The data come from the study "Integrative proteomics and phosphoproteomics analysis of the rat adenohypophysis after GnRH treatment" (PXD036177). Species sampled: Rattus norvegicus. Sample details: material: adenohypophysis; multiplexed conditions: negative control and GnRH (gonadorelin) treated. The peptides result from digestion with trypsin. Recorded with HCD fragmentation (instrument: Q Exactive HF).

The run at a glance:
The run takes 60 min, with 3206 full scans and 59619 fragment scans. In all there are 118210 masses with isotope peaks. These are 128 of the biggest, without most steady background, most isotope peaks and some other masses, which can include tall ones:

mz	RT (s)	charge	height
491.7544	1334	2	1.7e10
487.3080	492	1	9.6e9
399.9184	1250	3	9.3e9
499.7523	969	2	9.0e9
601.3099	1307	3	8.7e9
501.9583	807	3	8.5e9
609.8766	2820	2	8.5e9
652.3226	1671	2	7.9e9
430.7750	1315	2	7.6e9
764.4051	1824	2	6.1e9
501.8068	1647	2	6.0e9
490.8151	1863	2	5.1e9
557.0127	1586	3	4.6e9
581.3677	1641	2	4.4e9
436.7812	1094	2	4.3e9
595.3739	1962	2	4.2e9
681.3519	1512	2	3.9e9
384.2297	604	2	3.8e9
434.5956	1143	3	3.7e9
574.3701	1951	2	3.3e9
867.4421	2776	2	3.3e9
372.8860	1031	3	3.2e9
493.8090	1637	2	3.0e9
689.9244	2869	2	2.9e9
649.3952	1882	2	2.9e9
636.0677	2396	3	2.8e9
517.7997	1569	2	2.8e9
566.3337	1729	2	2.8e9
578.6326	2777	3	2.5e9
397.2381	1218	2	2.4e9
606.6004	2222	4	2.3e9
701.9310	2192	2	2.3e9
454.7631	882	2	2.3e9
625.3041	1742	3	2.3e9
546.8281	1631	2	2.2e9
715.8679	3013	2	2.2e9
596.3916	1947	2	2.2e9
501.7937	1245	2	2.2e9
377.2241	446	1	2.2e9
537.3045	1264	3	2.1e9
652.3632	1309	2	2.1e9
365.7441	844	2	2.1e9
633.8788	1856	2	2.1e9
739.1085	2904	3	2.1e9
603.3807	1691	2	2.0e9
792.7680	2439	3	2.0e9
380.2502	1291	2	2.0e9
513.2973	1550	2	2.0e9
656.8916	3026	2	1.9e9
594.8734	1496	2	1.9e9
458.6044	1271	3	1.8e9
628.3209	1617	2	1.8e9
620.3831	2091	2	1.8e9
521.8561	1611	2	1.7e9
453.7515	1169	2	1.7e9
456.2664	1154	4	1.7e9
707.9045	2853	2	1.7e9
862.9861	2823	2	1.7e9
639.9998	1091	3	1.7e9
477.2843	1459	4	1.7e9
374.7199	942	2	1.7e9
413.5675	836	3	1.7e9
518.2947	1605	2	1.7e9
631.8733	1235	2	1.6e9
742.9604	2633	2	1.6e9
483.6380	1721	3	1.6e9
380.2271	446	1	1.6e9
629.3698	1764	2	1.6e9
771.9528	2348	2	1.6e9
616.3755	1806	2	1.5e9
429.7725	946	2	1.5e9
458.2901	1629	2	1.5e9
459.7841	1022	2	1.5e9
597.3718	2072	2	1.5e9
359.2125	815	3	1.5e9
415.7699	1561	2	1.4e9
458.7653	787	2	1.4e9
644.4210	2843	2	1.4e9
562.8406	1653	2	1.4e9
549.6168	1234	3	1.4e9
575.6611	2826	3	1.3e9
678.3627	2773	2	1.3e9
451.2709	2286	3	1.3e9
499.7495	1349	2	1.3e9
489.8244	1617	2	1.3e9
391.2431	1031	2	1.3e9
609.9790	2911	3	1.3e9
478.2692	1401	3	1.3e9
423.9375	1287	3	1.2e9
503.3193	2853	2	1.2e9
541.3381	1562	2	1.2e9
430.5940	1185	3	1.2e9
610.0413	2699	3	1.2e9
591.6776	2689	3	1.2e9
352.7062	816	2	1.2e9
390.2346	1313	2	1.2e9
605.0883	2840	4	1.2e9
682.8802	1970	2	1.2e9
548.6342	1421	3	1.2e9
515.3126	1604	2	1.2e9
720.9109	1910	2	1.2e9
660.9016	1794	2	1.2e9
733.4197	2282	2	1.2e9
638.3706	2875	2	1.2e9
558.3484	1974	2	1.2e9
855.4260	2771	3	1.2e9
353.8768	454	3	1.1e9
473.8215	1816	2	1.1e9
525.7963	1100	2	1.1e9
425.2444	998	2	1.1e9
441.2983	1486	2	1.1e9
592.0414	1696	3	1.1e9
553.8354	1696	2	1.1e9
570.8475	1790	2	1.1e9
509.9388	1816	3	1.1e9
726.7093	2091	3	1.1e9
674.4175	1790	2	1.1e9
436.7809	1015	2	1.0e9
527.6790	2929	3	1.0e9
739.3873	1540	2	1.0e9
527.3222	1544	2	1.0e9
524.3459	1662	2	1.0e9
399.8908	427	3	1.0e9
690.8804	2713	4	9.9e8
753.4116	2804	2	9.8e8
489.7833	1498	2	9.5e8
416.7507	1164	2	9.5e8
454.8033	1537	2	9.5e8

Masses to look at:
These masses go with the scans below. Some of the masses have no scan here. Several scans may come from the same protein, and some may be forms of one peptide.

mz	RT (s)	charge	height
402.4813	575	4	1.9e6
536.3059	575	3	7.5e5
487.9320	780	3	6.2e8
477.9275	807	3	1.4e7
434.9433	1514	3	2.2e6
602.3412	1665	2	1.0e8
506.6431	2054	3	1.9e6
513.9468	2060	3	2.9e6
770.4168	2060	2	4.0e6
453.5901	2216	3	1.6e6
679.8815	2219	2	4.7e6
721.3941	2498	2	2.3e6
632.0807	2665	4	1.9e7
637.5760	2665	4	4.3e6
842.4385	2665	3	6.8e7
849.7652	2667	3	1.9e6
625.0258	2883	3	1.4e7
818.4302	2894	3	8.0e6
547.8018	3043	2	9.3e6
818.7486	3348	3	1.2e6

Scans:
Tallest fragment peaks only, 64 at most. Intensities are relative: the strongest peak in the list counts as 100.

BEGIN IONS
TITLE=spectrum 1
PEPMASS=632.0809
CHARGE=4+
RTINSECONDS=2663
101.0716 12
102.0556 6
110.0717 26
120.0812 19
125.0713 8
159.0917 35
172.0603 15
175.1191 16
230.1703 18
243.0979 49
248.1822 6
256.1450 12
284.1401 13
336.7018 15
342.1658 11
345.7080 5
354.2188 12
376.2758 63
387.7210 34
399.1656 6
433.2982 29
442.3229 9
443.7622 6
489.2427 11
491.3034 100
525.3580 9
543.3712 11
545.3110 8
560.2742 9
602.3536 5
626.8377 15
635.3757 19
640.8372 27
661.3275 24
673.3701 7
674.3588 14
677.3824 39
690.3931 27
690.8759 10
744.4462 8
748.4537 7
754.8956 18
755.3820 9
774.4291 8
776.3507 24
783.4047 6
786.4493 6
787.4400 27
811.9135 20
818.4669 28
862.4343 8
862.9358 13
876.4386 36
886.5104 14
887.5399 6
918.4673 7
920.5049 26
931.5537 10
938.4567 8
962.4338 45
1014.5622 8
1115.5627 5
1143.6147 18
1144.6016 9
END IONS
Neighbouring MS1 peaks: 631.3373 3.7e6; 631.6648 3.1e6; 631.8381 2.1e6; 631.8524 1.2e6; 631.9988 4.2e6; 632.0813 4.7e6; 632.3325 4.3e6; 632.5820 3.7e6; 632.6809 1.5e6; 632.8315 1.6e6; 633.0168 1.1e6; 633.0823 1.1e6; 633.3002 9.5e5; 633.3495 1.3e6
Annotation: 376.2758 = y1 +K(+229.16), 491.3034 = y2 +D, 677.3824 = y3 +W, 774.4291 = y4 +P, 387.7210 = y4++, 545.3110 = b3 +(+229.16)-LSD, 674.3588 = b4 +E, 787.4400 = b5 +L, 886.5104 = b6 +V, 1014.5622 = b7 +Q, 1143.6147 = b8 +E, 640.8372 = b9++ +H, 754.8956 = b11++ +VE, 783.4047 = b12++ +G, 811.9135 = b13++ +G, 876.4386 = b14++ +E, 256.1450 = internal PW-CO, 284.1401 = internal PW, 399.1656 = internal PWD, 101.0716 = immonium Q, 102.0556 = immonium E, 110.0717 = immonium H, 159.0917 = immonium W, 230.1703 = cleaved tag
Best hit: (+229.16)-LSDELVQEHVEGGEPWDK(+229.16)
Assignment confidence: 99%
Alternative assignments: none
Likely interfering peptide: (+229.16)-LVTM(+15.99)QIWDTAGQER/3 at m/z 631.66, with 175.1191 = y1, 442.3229 = b2, 489.2427 = y4, 543.3712 = b3, 661.3275 = y6, 776.3507 = y7, 818.4669 = b5, 931.5537 = b6, 962.4338 = y8

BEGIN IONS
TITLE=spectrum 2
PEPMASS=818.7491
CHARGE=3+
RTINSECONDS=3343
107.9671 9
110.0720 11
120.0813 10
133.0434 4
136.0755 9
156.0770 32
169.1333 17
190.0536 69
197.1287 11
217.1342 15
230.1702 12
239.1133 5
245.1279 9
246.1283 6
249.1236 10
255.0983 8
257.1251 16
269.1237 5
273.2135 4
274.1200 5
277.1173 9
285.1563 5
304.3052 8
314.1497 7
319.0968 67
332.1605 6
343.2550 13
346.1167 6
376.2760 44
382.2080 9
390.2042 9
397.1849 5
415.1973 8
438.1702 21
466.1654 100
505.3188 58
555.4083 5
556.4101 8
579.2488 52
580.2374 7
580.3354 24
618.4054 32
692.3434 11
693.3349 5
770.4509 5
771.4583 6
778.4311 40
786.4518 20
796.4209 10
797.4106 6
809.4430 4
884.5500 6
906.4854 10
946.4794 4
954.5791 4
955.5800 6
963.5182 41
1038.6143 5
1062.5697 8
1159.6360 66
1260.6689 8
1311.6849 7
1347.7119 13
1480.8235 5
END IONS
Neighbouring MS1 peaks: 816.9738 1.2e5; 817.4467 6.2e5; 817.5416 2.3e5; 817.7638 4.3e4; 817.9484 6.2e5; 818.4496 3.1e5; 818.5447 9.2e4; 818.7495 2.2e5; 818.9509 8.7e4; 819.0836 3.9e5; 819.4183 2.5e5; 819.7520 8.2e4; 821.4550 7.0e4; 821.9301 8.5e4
Annotation: 376.2760 = y1 +K(+229.16), 505.3188 = y2 +E, 618.4054 = y3 +L, 778.4311 = y4 +C(+57.02), 906.4854 = y5 +Q, 963.5182 = y6 +G, 1062.5697 = y7 +V, 1159.6360 = y8 +P, 1260.6689 = y9 +T, 1347.7119 = y10 +S, 796.4209 = y12++ +PF, 190.0536 = b1 +(+42.01)-M(+15.99), 319.0968 = b2 +E, 466.1654 = b3 +F, 579.2488 = b4 +L, 692.3434 = b5 +L, 946.4794 = y6-NH3, 255.0983 = b2-CH4SO, 438.1702 = a3, 797.4106 = prec-CH4SO+++, 169.1333 = internal PV-CO, 197.1287 = internal PV, 217.1342 = internal PF-CO, 245.1279 = internal PF, 246.1283 = internal C(+57.02)L-CO, 249.1236 = internal EF-CO, 269.1237 = internal GNP, 274.1200 = internal C(+57.02)L, 277.1173 = internal EF, 285.1563 = internal LGN, 314.1497 = internal PFS-H2O, 332.1605 = internal PFS, 346.1167 = internal GQC(+57.02), 382.2080 = internal LGNP, 390.2042 = internal EFL, 120.0813 = immonium F, 133.0434 = immonium C(cam), 230.1702 = cleaved tag
Best hit: (+42.01)-M(+15.99)EFLLGNPFSTPVGQC(+57.02)LEK(+229.16)
Assignment confidence: 99%
Alternative assignments: none

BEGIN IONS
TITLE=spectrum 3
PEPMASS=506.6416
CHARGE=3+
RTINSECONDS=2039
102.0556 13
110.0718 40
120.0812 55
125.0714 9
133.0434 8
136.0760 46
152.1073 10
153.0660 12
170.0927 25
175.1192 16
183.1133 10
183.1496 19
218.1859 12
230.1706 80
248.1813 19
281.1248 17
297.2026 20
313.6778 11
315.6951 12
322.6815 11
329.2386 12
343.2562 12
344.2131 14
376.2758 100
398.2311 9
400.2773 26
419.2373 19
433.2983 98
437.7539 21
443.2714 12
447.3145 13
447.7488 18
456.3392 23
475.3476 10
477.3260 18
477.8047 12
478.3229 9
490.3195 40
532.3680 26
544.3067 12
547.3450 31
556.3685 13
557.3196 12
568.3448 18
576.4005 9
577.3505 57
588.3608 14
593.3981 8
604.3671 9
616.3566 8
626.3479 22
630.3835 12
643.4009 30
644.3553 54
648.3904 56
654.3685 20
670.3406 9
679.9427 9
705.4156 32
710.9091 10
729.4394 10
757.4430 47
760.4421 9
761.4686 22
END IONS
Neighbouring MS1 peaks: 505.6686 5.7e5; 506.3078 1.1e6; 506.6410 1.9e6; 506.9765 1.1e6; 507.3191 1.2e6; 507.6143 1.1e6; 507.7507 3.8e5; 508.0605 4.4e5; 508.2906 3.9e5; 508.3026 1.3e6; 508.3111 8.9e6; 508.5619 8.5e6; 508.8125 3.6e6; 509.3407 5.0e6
Annotation: 376.2758 = y1 +K(+229.16), 490.3195 = y2 +N, 577.3505 = y3 +S, 648.3904 = y4 +A, 761.4686 = y5 +I, 344.2131 = b1 +(+229.16)-N, 557.3196 = b3 +VN, 644.3553 = b4 +S, 757.4430 = b5 +I, 630.3835 = y4-H2O, 315.6951 = y4-H2O++, 626.3479 = b4-H2O, 230.1706 = cleaved tag
Best hit: (+229.16)-NVNSIIASNK(+229.16)
Assignment confidence: 99%
Alternative assignments: none

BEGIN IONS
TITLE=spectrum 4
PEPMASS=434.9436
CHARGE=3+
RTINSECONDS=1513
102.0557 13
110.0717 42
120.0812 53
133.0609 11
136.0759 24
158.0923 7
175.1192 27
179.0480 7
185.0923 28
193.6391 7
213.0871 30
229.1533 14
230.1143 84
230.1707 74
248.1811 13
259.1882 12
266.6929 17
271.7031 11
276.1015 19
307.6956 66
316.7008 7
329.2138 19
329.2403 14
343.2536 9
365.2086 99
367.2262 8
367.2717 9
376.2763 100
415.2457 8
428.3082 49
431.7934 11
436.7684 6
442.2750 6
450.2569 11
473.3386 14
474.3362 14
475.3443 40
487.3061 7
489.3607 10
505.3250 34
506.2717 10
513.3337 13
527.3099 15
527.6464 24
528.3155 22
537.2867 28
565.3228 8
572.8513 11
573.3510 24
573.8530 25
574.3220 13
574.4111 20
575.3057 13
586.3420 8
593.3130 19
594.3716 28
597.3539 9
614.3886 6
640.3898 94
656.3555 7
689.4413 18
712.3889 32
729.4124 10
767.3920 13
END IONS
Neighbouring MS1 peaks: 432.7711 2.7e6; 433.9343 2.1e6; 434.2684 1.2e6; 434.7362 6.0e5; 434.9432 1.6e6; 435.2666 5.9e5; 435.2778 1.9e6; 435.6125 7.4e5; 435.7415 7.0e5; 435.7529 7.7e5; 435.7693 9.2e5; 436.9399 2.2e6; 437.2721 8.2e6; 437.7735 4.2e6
Annotation: 376.2763 = y1 +K(+229.16), 475.3443 = y2 +V, 574.4111 = y3 +V, 689.4413 = y4 +D, 193.6391 = b1++ +(+229.16)-R, 614.3886 = b3 +DI, 307.6956 = b3++, 729.4124 = b4 +D, 365.2086 = b4++, 597.3539 = b3-NH3, 712.3889 = b4-NH3, 230.1707 = cleaved tag
Best hit: (+229.16)-RDIDVVK(+229.16)
Assignment confidence: 95%
Alternative assignments: none

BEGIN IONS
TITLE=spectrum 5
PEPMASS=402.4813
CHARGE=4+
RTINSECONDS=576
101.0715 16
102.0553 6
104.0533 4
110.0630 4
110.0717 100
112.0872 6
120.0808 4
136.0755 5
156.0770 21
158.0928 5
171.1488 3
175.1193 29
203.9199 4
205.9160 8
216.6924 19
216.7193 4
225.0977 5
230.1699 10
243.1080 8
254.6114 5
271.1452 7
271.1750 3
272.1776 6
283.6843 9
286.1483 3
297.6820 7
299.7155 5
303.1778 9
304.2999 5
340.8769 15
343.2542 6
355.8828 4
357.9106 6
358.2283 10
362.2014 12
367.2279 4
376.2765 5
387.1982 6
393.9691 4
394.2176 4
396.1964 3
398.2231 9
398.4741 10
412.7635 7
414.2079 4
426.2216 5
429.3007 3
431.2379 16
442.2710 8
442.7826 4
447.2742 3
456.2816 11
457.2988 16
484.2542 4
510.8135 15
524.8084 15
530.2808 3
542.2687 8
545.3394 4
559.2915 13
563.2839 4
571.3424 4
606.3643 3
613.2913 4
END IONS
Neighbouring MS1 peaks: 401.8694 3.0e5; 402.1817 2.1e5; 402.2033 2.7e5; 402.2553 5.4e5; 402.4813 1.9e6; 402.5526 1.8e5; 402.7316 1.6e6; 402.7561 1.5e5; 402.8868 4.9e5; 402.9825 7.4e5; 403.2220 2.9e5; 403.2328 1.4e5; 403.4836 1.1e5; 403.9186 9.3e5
Annotation: 175.1193 = y1 +R, 303.1778 = y2 +Q, 431.2379 = y3 +Q, 559.2915 = y4 +Q, 343.2542 = b1 +(+229.16)-L, 299.7155 = b3++ +VR, 412.7635 = b5++ +PE, 456.2816 = b6++ +S, 524.8084 = b7++ +H, 158.0928 = y1-NH3, 286.1483 = y2-NH3, 414.2079 = y3-NH3, 542.2687 = y4-NH3, 447.2742 = b6-H2O++, 398.2231 = prec-NH3++++, 225.0977 = internal SH, 101.0715 = immonium Q, 102.0553 = immonium E, 110.0717 = immonium H, 112.0872 = immonium R-NH3, 230.1699 = cleaved tag, 398.4741 = prec-NH3++++ isotope
Best hit: (+229.16)-LVRPESHQQQR
Assignment confidence: 99%
Alternative assignments: none

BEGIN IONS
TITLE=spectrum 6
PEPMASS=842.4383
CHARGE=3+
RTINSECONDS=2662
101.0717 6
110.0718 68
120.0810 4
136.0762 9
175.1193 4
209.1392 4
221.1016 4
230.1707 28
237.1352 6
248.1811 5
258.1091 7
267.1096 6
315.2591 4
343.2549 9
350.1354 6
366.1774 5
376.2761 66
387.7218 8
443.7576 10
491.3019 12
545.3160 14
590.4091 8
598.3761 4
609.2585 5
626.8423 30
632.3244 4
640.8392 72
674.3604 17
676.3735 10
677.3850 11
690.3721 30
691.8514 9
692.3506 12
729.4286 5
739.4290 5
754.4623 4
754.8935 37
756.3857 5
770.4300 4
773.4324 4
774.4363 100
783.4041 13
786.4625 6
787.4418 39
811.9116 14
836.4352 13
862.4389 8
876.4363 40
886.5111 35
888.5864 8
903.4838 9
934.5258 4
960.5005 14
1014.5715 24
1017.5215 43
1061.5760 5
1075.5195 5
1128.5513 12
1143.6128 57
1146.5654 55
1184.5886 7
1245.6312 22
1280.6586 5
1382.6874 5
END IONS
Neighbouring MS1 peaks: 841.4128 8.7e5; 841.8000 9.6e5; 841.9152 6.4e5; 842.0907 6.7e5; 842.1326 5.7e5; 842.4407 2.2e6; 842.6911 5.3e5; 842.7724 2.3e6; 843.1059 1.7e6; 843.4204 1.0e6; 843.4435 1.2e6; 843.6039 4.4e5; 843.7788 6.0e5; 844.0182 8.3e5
The same neutral mass as scan 1, at another charge and at about the same time. The peaks in common include scan 1's b12++, b13++, b14++, y1, y2, y3, y4 and y4++.
Annotation: 376.2761 = y1 +K(+229.16), 491.3019 = y2 +D, 677.3850 = y3 +W, 774.4363 = y4 +P, 387.7218 = y4++, 903.4838 = y5 +E, 960.5005 = y6 +G, 1017.5215 = y7 +G, 1146.5654 = y8 +E, 1245.6312 = y9 +V, 1382.6874 = y10 +H, 691.8514 = y10++, 343.2549 = b1 +(+229.16)-L, 545.3160 = b3 +SD, 674.3604 = b4 +E, 787.4418 = b5 +L, 886.5111 = b6 +V, 1014.5715 = b7 +Q, 1143.6128 = b8 +E, 1280.6586 = b9 +H, 640.8392 = b9++, 690.3721 = b10++ +V, 754.8935 = b11++ +E, 783.4041 = b12++ +G, 811.9116 = b13++ +G, 876.4363 = b14++ +E, 1075.5195 = b17++ +PWD, 1128.5513 = y8-H2O, 632.3244 = b9-NH3++, 315.2591 = a1, 836.4352 = prec-H2O+++, 209.1392 = internal HV-CO, 237.1352 = internal HV, 258.1091 = internal QE, 267.1096 = internal EH, 366.1774 = internal EHV, 101.0717 = immonium Q, 110.0718 = immonium H, 230.1707 = cleaved tag, 692.3506 = y10++ isotope
Best hit: (+229.16)-LSDELVQEHVEGGEPWDK(+229.16)
Assignment confidence: 99%
Alternative assignments: none

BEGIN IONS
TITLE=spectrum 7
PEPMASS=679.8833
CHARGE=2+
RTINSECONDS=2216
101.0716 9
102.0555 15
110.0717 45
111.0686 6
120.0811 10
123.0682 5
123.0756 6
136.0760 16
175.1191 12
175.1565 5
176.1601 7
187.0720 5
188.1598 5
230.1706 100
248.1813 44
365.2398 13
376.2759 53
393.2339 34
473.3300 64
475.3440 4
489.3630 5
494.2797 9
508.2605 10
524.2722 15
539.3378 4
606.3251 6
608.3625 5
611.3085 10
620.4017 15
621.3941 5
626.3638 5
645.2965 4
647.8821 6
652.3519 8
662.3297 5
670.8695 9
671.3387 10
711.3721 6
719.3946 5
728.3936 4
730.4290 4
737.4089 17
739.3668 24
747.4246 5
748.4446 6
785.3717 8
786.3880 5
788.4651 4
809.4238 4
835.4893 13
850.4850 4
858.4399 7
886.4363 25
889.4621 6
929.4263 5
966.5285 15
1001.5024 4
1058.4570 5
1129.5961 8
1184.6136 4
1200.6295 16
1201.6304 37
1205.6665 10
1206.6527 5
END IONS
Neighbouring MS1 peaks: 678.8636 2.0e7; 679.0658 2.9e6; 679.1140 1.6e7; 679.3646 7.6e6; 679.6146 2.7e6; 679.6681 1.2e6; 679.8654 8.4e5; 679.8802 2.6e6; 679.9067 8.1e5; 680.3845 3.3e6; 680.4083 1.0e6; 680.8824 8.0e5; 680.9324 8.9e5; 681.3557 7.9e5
Annotation: 376.2759 = y1 +K(+229.16), 473.3300 = y2 +P, 620.4017 = y3 +F, 835.4893 = y5 +SQ, 966.5285 = y6 +M, 393.2339 = b1 +(+229.16)-Y, 524.2722 = b2 +M, 611.3085 = b3 +S, 739.3668 = b4 +Q, 886.4363 = b5 +F, 365.2398 = a1, 711.3721 = a4, 858.4399 = a5, 670.8695 = prec-H2O++, 101.0716 = immonium Q, 120.0811 = immonium F, 136.0760 = immonium Y, 230.1706 = cleaved tag
Best hit: (+229.16)-YMSQFPK(+229.16)
Assignment confidence: 99%
Alternative assignments: none

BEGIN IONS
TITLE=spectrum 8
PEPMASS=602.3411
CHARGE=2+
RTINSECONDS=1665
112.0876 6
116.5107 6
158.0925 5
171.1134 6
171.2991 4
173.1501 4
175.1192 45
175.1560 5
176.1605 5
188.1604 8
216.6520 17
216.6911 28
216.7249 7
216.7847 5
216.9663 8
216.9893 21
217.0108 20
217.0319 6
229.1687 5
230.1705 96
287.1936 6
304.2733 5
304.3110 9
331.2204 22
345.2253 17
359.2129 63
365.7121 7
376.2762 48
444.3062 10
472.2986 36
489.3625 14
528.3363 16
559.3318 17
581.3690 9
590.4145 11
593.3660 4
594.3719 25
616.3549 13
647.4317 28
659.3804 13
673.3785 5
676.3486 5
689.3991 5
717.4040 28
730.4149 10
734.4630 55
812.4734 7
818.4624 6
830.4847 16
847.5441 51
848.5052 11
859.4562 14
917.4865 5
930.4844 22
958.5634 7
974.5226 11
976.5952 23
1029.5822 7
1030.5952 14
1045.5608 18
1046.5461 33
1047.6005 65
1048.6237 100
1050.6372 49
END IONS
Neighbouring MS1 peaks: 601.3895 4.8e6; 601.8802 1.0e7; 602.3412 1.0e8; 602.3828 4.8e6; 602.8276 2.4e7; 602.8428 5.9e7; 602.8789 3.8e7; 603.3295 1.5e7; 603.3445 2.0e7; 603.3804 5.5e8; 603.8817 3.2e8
Annotation: 175.1192 = y1 +R, 345.2253 = y3 +AV, 676.3486 = y6 +MAE, 917.4865 = y9 +GAI, 287.1936 = b1 +(+229.16)-G, 528.3363 = b4 +GAI, 659.3804 = b5 +M, 730.4149 = b6 +A, 859.4562 = b7 +E, 930.4844 = b8 +A, 158.0925 = y1-NH3, 112.0876 = immonium R-NH3, 230.1705 = cleaved tag
Best hit: (+229.16)-GGAIMAEAVR
Assignment confidence: 90%
Alternative assignments: none

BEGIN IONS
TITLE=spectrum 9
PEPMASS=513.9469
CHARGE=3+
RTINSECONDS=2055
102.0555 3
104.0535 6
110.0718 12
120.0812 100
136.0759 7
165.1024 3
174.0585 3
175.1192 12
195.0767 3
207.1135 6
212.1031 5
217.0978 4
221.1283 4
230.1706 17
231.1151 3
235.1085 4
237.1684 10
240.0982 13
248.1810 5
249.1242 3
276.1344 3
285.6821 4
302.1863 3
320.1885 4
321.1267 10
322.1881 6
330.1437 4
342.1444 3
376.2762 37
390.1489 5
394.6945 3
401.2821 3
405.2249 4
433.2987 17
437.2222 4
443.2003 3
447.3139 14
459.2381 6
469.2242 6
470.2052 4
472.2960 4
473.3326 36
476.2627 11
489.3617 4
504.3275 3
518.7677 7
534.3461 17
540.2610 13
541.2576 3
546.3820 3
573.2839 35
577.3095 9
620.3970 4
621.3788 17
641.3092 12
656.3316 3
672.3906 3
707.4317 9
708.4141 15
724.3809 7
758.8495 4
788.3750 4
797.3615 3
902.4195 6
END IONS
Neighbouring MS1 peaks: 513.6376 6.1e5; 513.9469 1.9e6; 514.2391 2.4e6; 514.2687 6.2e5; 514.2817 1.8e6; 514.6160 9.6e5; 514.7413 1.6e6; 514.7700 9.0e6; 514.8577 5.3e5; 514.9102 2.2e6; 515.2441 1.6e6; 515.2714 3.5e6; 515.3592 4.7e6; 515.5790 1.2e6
Annotation: 376.2762 = y1 +K(+229.16), 473.3326 = y2 +P, 237.1684 = y2++, 620.3970 = y3 +F, 707.4317 = y4 +S, 459.2381 = b2 +(+229.16)-ND, 573.2839 = b3 +N, 302.1863 = y3-NH3++, 902.4195 = b6-H2O, 207.1135 = internal SF-CO, 212.1031 = internal NP, 217.0978 = internal SF-H2O, 235.1085 = internal SF, 120.0812 = immonium F, 136.0759 = immonium Y, 230.1706 = cleaved tag
Best hit: (+229.16)-NDNPYSFPK(+229.16)
Assignment confidence: 99%
Alternative assignments: none

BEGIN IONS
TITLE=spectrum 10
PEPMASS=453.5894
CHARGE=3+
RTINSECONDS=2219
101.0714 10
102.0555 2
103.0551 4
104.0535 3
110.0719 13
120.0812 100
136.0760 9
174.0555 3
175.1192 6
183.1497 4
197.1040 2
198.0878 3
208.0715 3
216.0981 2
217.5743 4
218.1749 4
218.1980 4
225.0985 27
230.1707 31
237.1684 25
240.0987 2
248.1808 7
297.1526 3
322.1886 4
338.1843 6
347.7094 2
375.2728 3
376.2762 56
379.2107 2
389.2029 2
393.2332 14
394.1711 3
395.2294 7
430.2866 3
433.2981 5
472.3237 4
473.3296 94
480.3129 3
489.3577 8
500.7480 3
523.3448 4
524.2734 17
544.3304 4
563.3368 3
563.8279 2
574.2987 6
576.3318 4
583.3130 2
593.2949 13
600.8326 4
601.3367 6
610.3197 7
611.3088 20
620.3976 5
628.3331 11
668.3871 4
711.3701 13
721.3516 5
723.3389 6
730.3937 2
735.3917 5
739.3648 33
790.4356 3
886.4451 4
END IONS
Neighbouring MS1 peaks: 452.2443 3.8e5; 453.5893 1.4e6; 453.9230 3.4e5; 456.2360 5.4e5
Same neutral mass as scan 7, in a different charge state and at about the same time. The peaks in common include that scan's b1, b2, b3, b4, y1, y2 and y3.
Annotation: 376.2762 = y1 +K(+229.16), 473.3296 = y2 +P, 237.1684 = y2++, 620.3976 = y3 +F, 393.2332 = b1 +(+229.16)-Y, 524.2734 = b2 +M, 611.3088 = b3 +S, 739.3648 = b4 +Q, 593.2949 = b3-H2O, 721.3516 = b4-H2O, 583.3130 = a3, 711.3701 = a4, 198.0878 = internal SQ-H2O, 216.0981 = internal SQ, 101.0714 = immonium Q, 104.0535 = immonium M, 120.0812 = immonium F, 136.0760 = immonium Y, 230.1707 = cleaved tag
Best hit: (+229.16)-YMSQFPK(+229.16)
Assignment confidence: 99%
Alternative assignments: none

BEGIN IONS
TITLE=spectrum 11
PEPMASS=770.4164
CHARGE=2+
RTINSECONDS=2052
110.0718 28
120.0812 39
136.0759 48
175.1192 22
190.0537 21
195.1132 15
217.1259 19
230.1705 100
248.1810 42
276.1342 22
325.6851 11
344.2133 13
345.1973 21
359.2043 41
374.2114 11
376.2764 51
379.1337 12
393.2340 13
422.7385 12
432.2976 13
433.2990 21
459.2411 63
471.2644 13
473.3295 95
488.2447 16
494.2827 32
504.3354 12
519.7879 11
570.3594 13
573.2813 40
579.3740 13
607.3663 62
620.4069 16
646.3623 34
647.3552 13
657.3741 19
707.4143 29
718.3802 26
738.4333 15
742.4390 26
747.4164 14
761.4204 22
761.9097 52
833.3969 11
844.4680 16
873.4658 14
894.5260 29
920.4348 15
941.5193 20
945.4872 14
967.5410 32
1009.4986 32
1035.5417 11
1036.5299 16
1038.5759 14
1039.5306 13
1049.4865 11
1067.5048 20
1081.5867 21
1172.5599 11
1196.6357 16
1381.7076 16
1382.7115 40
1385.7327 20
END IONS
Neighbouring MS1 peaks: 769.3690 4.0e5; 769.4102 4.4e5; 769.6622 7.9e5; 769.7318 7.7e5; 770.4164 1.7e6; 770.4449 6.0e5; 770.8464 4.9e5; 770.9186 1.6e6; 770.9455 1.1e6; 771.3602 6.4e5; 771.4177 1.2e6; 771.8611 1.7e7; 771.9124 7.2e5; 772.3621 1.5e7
Same neutral mass as scan 9, in a different charge state and at about the same time. The peaks in common include that scan's b2, b3, y1, y2 and y3.
Annotation: 376.2764 = y1 +K(+229.16), 473.3295 = y2 +P, 620.4069 = y3 +F, 967.5410 = y6 +PYS, 1081.5867 = y7 +N, 1196.6357 = y8 +D, 344.2133 = b1 +(+229.16)-N, 459.2411 = b2 +D, 573.2813 = b3 +N, 833.3969 = b5 +PY, 920.4348 = b6 +S, 1067.5048 = b7 +F, 1049.4865 = b7-H2O, 761.4204 = prec-H2O++, 761.9097 = prec-NH3++, 120.0812 = immonium F, 136.0759 = immonium Y, 230.1705 = cleaved tag
Best hit: (+229.16)-NDNPYSFPK(+229.16)
Assignment confidence: 99%
Alternative assignments: none

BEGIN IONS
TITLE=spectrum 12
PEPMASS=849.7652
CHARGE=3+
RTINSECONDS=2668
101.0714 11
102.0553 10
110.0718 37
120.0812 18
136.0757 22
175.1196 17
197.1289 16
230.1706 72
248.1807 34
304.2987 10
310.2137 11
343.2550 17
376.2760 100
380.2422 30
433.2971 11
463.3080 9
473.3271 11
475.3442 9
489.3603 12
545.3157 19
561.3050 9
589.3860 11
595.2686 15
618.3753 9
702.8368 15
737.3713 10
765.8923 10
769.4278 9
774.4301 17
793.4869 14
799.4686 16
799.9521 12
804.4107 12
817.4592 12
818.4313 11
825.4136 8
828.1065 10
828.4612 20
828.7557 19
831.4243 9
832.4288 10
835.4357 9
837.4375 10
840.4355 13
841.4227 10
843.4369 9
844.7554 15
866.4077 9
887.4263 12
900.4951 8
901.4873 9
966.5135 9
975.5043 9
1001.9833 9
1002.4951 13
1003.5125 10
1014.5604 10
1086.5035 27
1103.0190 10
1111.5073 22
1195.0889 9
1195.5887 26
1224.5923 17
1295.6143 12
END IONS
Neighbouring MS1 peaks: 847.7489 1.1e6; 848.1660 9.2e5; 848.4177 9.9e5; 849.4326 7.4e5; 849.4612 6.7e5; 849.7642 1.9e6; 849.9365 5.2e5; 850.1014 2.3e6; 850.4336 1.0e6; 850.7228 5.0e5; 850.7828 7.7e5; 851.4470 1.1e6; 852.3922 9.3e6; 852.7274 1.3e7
Annotation: 376.2760 = y1 +K(+229.16), 774.4301 = y4 +PWD, 1001.9833 = y15++, 1103.0190 = y17++ +SD, 343.2550 = b1 +(+229.16)-L, 545.3157 = b3 +SD, 1014.5604 = b7, 765.8923 = b11++, 887.4263 = b14++ +GGE, 1086.5035 = b17++ +PWD, 769.4278 = b5-H2O, 101.0714 = immonium Q, 102.0553 = immonium E, 110.0718 = immonium H, 230.1706 = cleaved tag
Best hit: (+229.16)-LSDELVQEHVEGGEPWDK(+229.16) plus a sodium ion in place of a proton (+21.982 Da), site not determined
Assignment confidence: 35%
Alternative assignments: other (65%)

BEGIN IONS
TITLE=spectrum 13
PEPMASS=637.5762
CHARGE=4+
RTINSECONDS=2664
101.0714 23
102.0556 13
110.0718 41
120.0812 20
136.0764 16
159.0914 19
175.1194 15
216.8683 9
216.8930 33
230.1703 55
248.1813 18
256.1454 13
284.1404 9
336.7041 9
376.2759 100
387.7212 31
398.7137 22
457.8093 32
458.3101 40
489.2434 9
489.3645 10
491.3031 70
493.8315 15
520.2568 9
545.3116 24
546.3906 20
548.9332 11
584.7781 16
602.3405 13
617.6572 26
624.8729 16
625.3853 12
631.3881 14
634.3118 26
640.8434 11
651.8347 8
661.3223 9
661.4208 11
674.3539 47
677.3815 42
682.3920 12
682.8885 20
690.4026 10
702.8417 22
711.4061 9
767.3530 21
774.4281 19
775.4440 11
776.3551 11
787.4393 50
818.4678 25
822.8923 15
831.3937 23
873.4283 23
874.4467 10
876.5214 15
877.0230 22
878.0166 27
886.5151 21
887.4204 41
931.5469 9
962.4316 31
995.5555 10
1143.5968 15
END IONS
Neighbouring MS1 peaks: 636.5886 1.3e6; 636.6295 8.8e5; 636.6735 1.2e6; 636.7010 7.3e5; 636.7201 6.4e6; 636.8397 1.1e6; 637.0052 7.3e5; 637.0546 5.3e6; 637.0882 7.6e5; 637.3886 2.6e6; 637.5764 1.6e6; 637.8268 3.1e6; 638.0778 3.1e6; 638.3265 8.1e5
Against scan 1, the neutral mass is about 21.98 Da heavier. Shared peaks include that scan's b6, b8, b9++, y1, y2, y3, y4 and y4++. Moved by the same mass, divided by the ion's charge: that scan's b13++ to 822.8923, b14++ to 887.4204.
Annotation: 376.2759 = y1 +K(+229.16), 491.3031 = y2 +D, 677.3815 = y3 +W, 774.4281 = y4 +P, 387.7212 = y4++, 584.7781 = y8++, 634.3118 = y9++ +V, 702.8417 = y10++ +H, 767.3530 = y11++ +E, 831.3937 = y12++ +Q, 545.3116 = b3 +(+229.16)-LSD, 674.3539 = b4 +E, 787.4393 = b5 +L, 886.5151 = b6 +V, 1143.5968 = b8 +QE, 640.8434 = b9++ +H, 822.8923 = b13++, 887.4204 = b14++ +E, 256.1454 = internal PW-CO, 284.1404 = internal PW, 101.0714 = immonium Q, 102.0556 = immonium E, 110.0718 = immonium H, 159.0914 = immonium W, 230.1703 = cleaved tag
Best hit: (+229.16)-LSDELVQEHVEGGEPWDK(+229.16), carrying a sodium ion in place of a proton (+21.982 Da) at an undetermined site
Assignment confidence: 90%
Alternative assignments: none

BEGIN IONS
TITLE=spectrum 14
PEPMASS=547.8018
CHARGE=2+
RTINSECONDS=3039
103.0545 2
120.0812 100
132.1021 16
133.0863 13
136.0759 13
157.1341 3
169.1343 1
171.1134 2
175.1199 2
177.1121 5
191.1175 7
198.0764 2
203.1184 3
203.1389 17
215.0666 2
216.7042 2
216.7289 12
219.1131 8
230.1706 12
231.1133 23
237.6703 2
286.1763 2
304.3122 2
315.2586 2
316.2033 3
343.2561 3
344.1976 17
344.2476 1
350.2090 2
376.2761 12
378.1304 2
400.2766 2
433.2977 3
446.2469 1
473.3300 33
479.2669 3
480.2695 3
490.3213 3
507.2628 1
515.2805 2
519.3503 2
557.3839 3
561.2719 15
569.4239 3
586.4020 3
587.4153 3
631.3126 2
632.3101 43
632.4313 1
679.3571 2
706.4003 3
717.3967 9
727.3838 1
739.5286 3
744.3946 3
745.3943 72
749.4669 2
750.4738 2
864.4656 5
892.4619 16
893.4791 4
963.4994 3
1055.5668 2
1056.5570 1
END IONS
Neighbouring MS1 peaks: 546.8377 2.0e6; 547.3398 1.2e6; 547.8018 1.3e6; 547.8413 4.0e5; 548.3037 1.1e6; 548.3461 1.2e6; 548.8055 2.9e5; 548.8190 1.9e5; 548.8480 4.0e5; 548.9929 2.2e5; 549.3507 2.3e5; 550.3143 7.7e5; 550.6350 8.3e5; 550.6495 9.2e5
Annotation: 132.1021 = y1 +L, 203.1389 = y2 +A, 350.2090 = y3 +F, 446.2469 = b2 +(+229.16)-SE, 561.2719 = b3 +D, 632.3101 = b4 +A, 745.3943 = b5 +L, 892.4619 = b6 +F, 963.4994 = b7 +A, 727.3838 = b5-H2O, 717.3967 = a5, 864.4656 = a6, 191.1175 = internal FA-CO, 219.1131 = internal FA, 120.0812 = immonium F, 230.1706 = cleaved tag
Best hit: (+229.16)-SEDALFAL
Assignment confidence: 99%
Alternative assignments: none

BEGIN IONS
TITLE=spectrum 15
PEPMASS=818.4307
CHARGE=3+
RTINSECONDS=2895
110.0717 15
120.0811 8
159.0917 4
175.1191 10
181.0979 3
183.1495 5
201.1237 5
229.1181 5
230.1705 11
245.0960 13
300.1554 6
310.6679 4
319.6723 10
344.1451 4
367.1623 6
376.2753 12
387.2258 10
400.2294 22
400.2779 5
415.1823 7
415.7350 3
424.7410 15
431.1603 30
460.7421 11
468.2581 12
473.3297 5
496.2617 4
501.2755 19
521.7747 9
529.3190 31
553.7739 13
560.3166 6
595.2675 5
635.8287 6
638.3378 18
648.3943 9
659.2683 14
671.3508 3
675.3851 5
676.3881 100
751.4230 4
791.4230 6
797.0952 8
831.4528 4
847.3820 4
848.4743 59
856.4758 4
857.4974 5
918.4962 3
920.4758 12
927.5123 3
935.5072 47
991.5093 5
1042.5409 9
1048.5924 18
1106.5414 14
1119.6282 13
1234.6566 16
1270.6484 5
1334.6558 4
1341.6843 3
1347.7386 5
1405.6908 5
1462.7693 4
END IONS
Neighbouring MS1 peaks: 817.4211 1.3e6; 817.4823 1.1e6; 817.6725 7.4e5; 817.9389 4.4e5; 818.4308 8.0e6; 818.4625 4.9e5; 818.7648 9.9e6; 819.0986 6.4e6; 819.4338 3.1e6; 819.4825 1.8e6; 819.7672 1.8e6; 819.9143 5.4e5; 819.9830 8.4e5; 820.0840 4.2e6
Annotation: 175.1191 = y1 +R, 400.2294 = y3 +PQ, 501.2755 = y4 +T, 638.3378 = y5 +H, 319.6723 = y5++, 751.4230 = y6 +I, 848.4743 = y7 +P, 424.7410 = y7++, 935.5072 = y8 +S, 468.2581 = y8++, 1048.5924 = y9 +L, 1119.6282 = y10 +A, 560.3166 = y10++, 1234.6566 = y11 +D, 1347.7386 = y12 +L, 1462.7693 = y13 +D, 400.2779 = b2 +(+229.16)-GI, 529.3190 = b3 +E, 676.3881 = b4 +F, 920.4758 = b6 +PM(+15.99), 991.5093 = b7 +A, 1106.5414 = b8 +D, 1334.6558 = b10 +LD, 1405.6908 = b11 +A, 310.6679 = y5-H2O++, 831.4528 = y7-NH3, 415.7350 = y7-H2O++, 856.4758 = b6-CH4SO, 927.5123 = b7-CH4SO, 1042.5409 = b8-CH4SO, 1270.6484 = b10-CH4SO, 1341.6843 = b11-CH4SO, 648.3943 = a4, 797.0952 = prec-CH4SO+++, 201.1237 = internal LS, 229.1181 = internal DL, 245.0960 = internal PM(+15.99), 300.1554 = internal ADL, 344.1451 = internal DLD, 415.1823 = internal ADLD, 431.1603 = internal PM(+15.99)AD, 659.2683 = internal PM(+15.99)ADLD, 110.0717 = immonium H, 120.0811 = immonium F, 230.1705 = cleaved tag
Best hit: (+229.16)-GIEFPM(+15.99)ADLDALSPIHTPQR
Assignment confidence: 99%
Alternative assignments: none

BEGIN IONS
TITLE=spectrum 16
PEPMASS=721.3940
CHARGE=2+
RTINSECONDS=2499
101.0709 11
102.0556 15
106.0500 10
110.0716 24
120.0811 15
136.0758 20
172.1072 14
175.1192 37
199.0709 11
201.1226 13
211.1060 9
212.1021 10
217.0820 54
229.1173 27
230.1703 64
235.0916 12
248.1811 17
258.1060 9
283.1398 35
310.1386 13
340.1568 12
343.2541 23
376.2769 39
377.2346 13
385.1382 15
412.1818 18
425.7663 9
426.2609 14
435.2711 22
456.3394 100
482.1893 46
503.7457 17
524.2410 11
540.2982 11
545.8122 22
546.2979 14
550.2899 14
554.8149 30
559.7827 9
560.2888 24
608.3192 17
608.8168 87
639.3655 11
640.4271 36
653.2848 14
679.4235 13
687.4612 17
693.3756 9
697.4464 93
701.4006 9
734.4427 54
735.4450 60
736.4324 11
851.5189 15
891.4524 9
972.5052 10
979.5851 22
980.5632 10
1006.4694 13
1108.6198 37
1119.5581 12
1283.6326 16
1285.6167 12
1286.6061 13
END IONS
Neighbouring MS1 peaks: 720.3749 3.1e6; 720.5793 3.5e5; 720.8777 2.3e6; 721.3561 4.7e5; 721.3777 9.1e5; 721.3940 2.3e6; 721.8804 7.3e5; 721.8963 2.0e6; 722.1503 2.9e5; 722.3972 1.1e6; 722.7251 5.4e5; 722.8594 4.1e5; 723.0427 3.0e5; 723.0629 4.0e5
Annotation: 106.0500 = y1 +S, 235.0916 = y2 +E, 343.2541 = b1 +(+229.16)-L, 456.3394 = b2 +L, 640.4271 = b4 +PS, 697.4464 = b5 +G, 851.5189 = b7 +PG, 979.5851 = b8 +Q, 1108.6198 = b9 +E, 217.0820 = y2-H2O, 212.1021 = internal GPG, 283.1398 = internal PGQ, 412.1818 = internal PGQE, 101.0709 = immonium Q, 102.0556 = immonium E, 230.1703 = cleaved tag
Best hit: (+229.16)-LLPSGPGQEVES
Assignment confidence: 99%
Alternative assignments: none

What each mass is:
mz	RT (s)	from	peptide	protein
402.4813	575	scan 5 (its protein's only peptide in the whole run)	(+229.16)-LVRPESHQQQR	Fbxo44 (rests on one peptide)
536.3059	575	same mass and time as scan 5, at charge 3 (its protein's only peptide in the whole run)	(+229.16)-LVRPESHQQQR	Fbxo44 (rests on one peptide)
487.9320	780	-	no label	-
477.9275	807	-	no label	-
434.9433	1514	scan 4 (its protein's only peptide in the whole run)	(+229.16)-RDIDVVK(+229.16)	Tekt2 (rests on one peptide)
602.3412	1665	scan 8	(+229.16)-GGAIMAEAVR	Asmtl
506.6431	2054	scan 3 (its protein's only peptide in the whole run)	(+229.16)-NVNSIIASNK(+229.16)	Camkmt (rests on one peptide)
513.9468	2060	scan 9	(+229.16)-NDNPYSFPK(+229.16)	Galnt5
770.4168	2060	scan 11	(+229.16)-NDNPYSFPK(+229.16)	Galnt5
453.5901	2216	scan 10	(+229.16)-YMSQFPK(+229.16)	Galnt5
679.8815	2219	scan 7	(+229.16)-YMSQFPK(+229.16)	Galnt5
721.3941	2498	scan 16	(+229.16)-LLPSGPGQEVES	Asmtl
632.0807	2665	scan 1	(+229.16)-LSDELVQEHVEGGEPWDK(+229.16)	Asmtl
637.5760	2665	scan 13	(+229.16)-LSDELVQEHVEGGEPWDK(+229.16) with a sodium ion in place of a proton (+21.982 Da); the site is not settled	Asmtl
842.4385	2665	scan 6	(+229.16)-LSDELVQEHVEGGEPWDK(+229.16)	Asmtl
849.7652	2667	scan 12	(+229.16)-LSDELVQEHVEGGEPWDK(+229.16) plus a sodium ion in place of a proton (+21.982 Da), site not determined (only a guess)	Asmtl, if the peptide is right
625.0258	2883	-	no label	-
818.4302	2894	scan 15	(+229.16)-GIEFPM(+15.99)ADLDALSPIHTPQR	Tom1l2
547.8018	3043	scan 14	(+229.16)-SEDALFAL	Tom1l2
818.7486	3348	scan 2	(+42.01)-M(+15.99)EFLLGNPFSTPVGQC(+57.02)LEK(+229.16)	Tom1l2

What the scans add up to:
- Scans 1, 6, 8, 13 and 16: 3 peptides of Acetylserotonin O-methyltransferase-like (Asmtl, A0A8I6AKB0). These scans cover residues 192-209, 219-228 and 250-261 of its 263 residues. Scan 12 may belong here too.
- Scans 2, 14 and 15: 3 peptides of Target of myb1 like 2 membrane trafficking protein (Tom1l2, A0A8I5ZP70). These scans cover residues 1-19, 148-167 and 521-528 of its 528 residues.
- Scans 7, 9, 10 and 11: 2 peptides of Polypeptide N-acetylgalactosaminyltransferase 5 (Galnt5, O88422). These scans cover residues 540-546 and 717-725 of its 930 residues.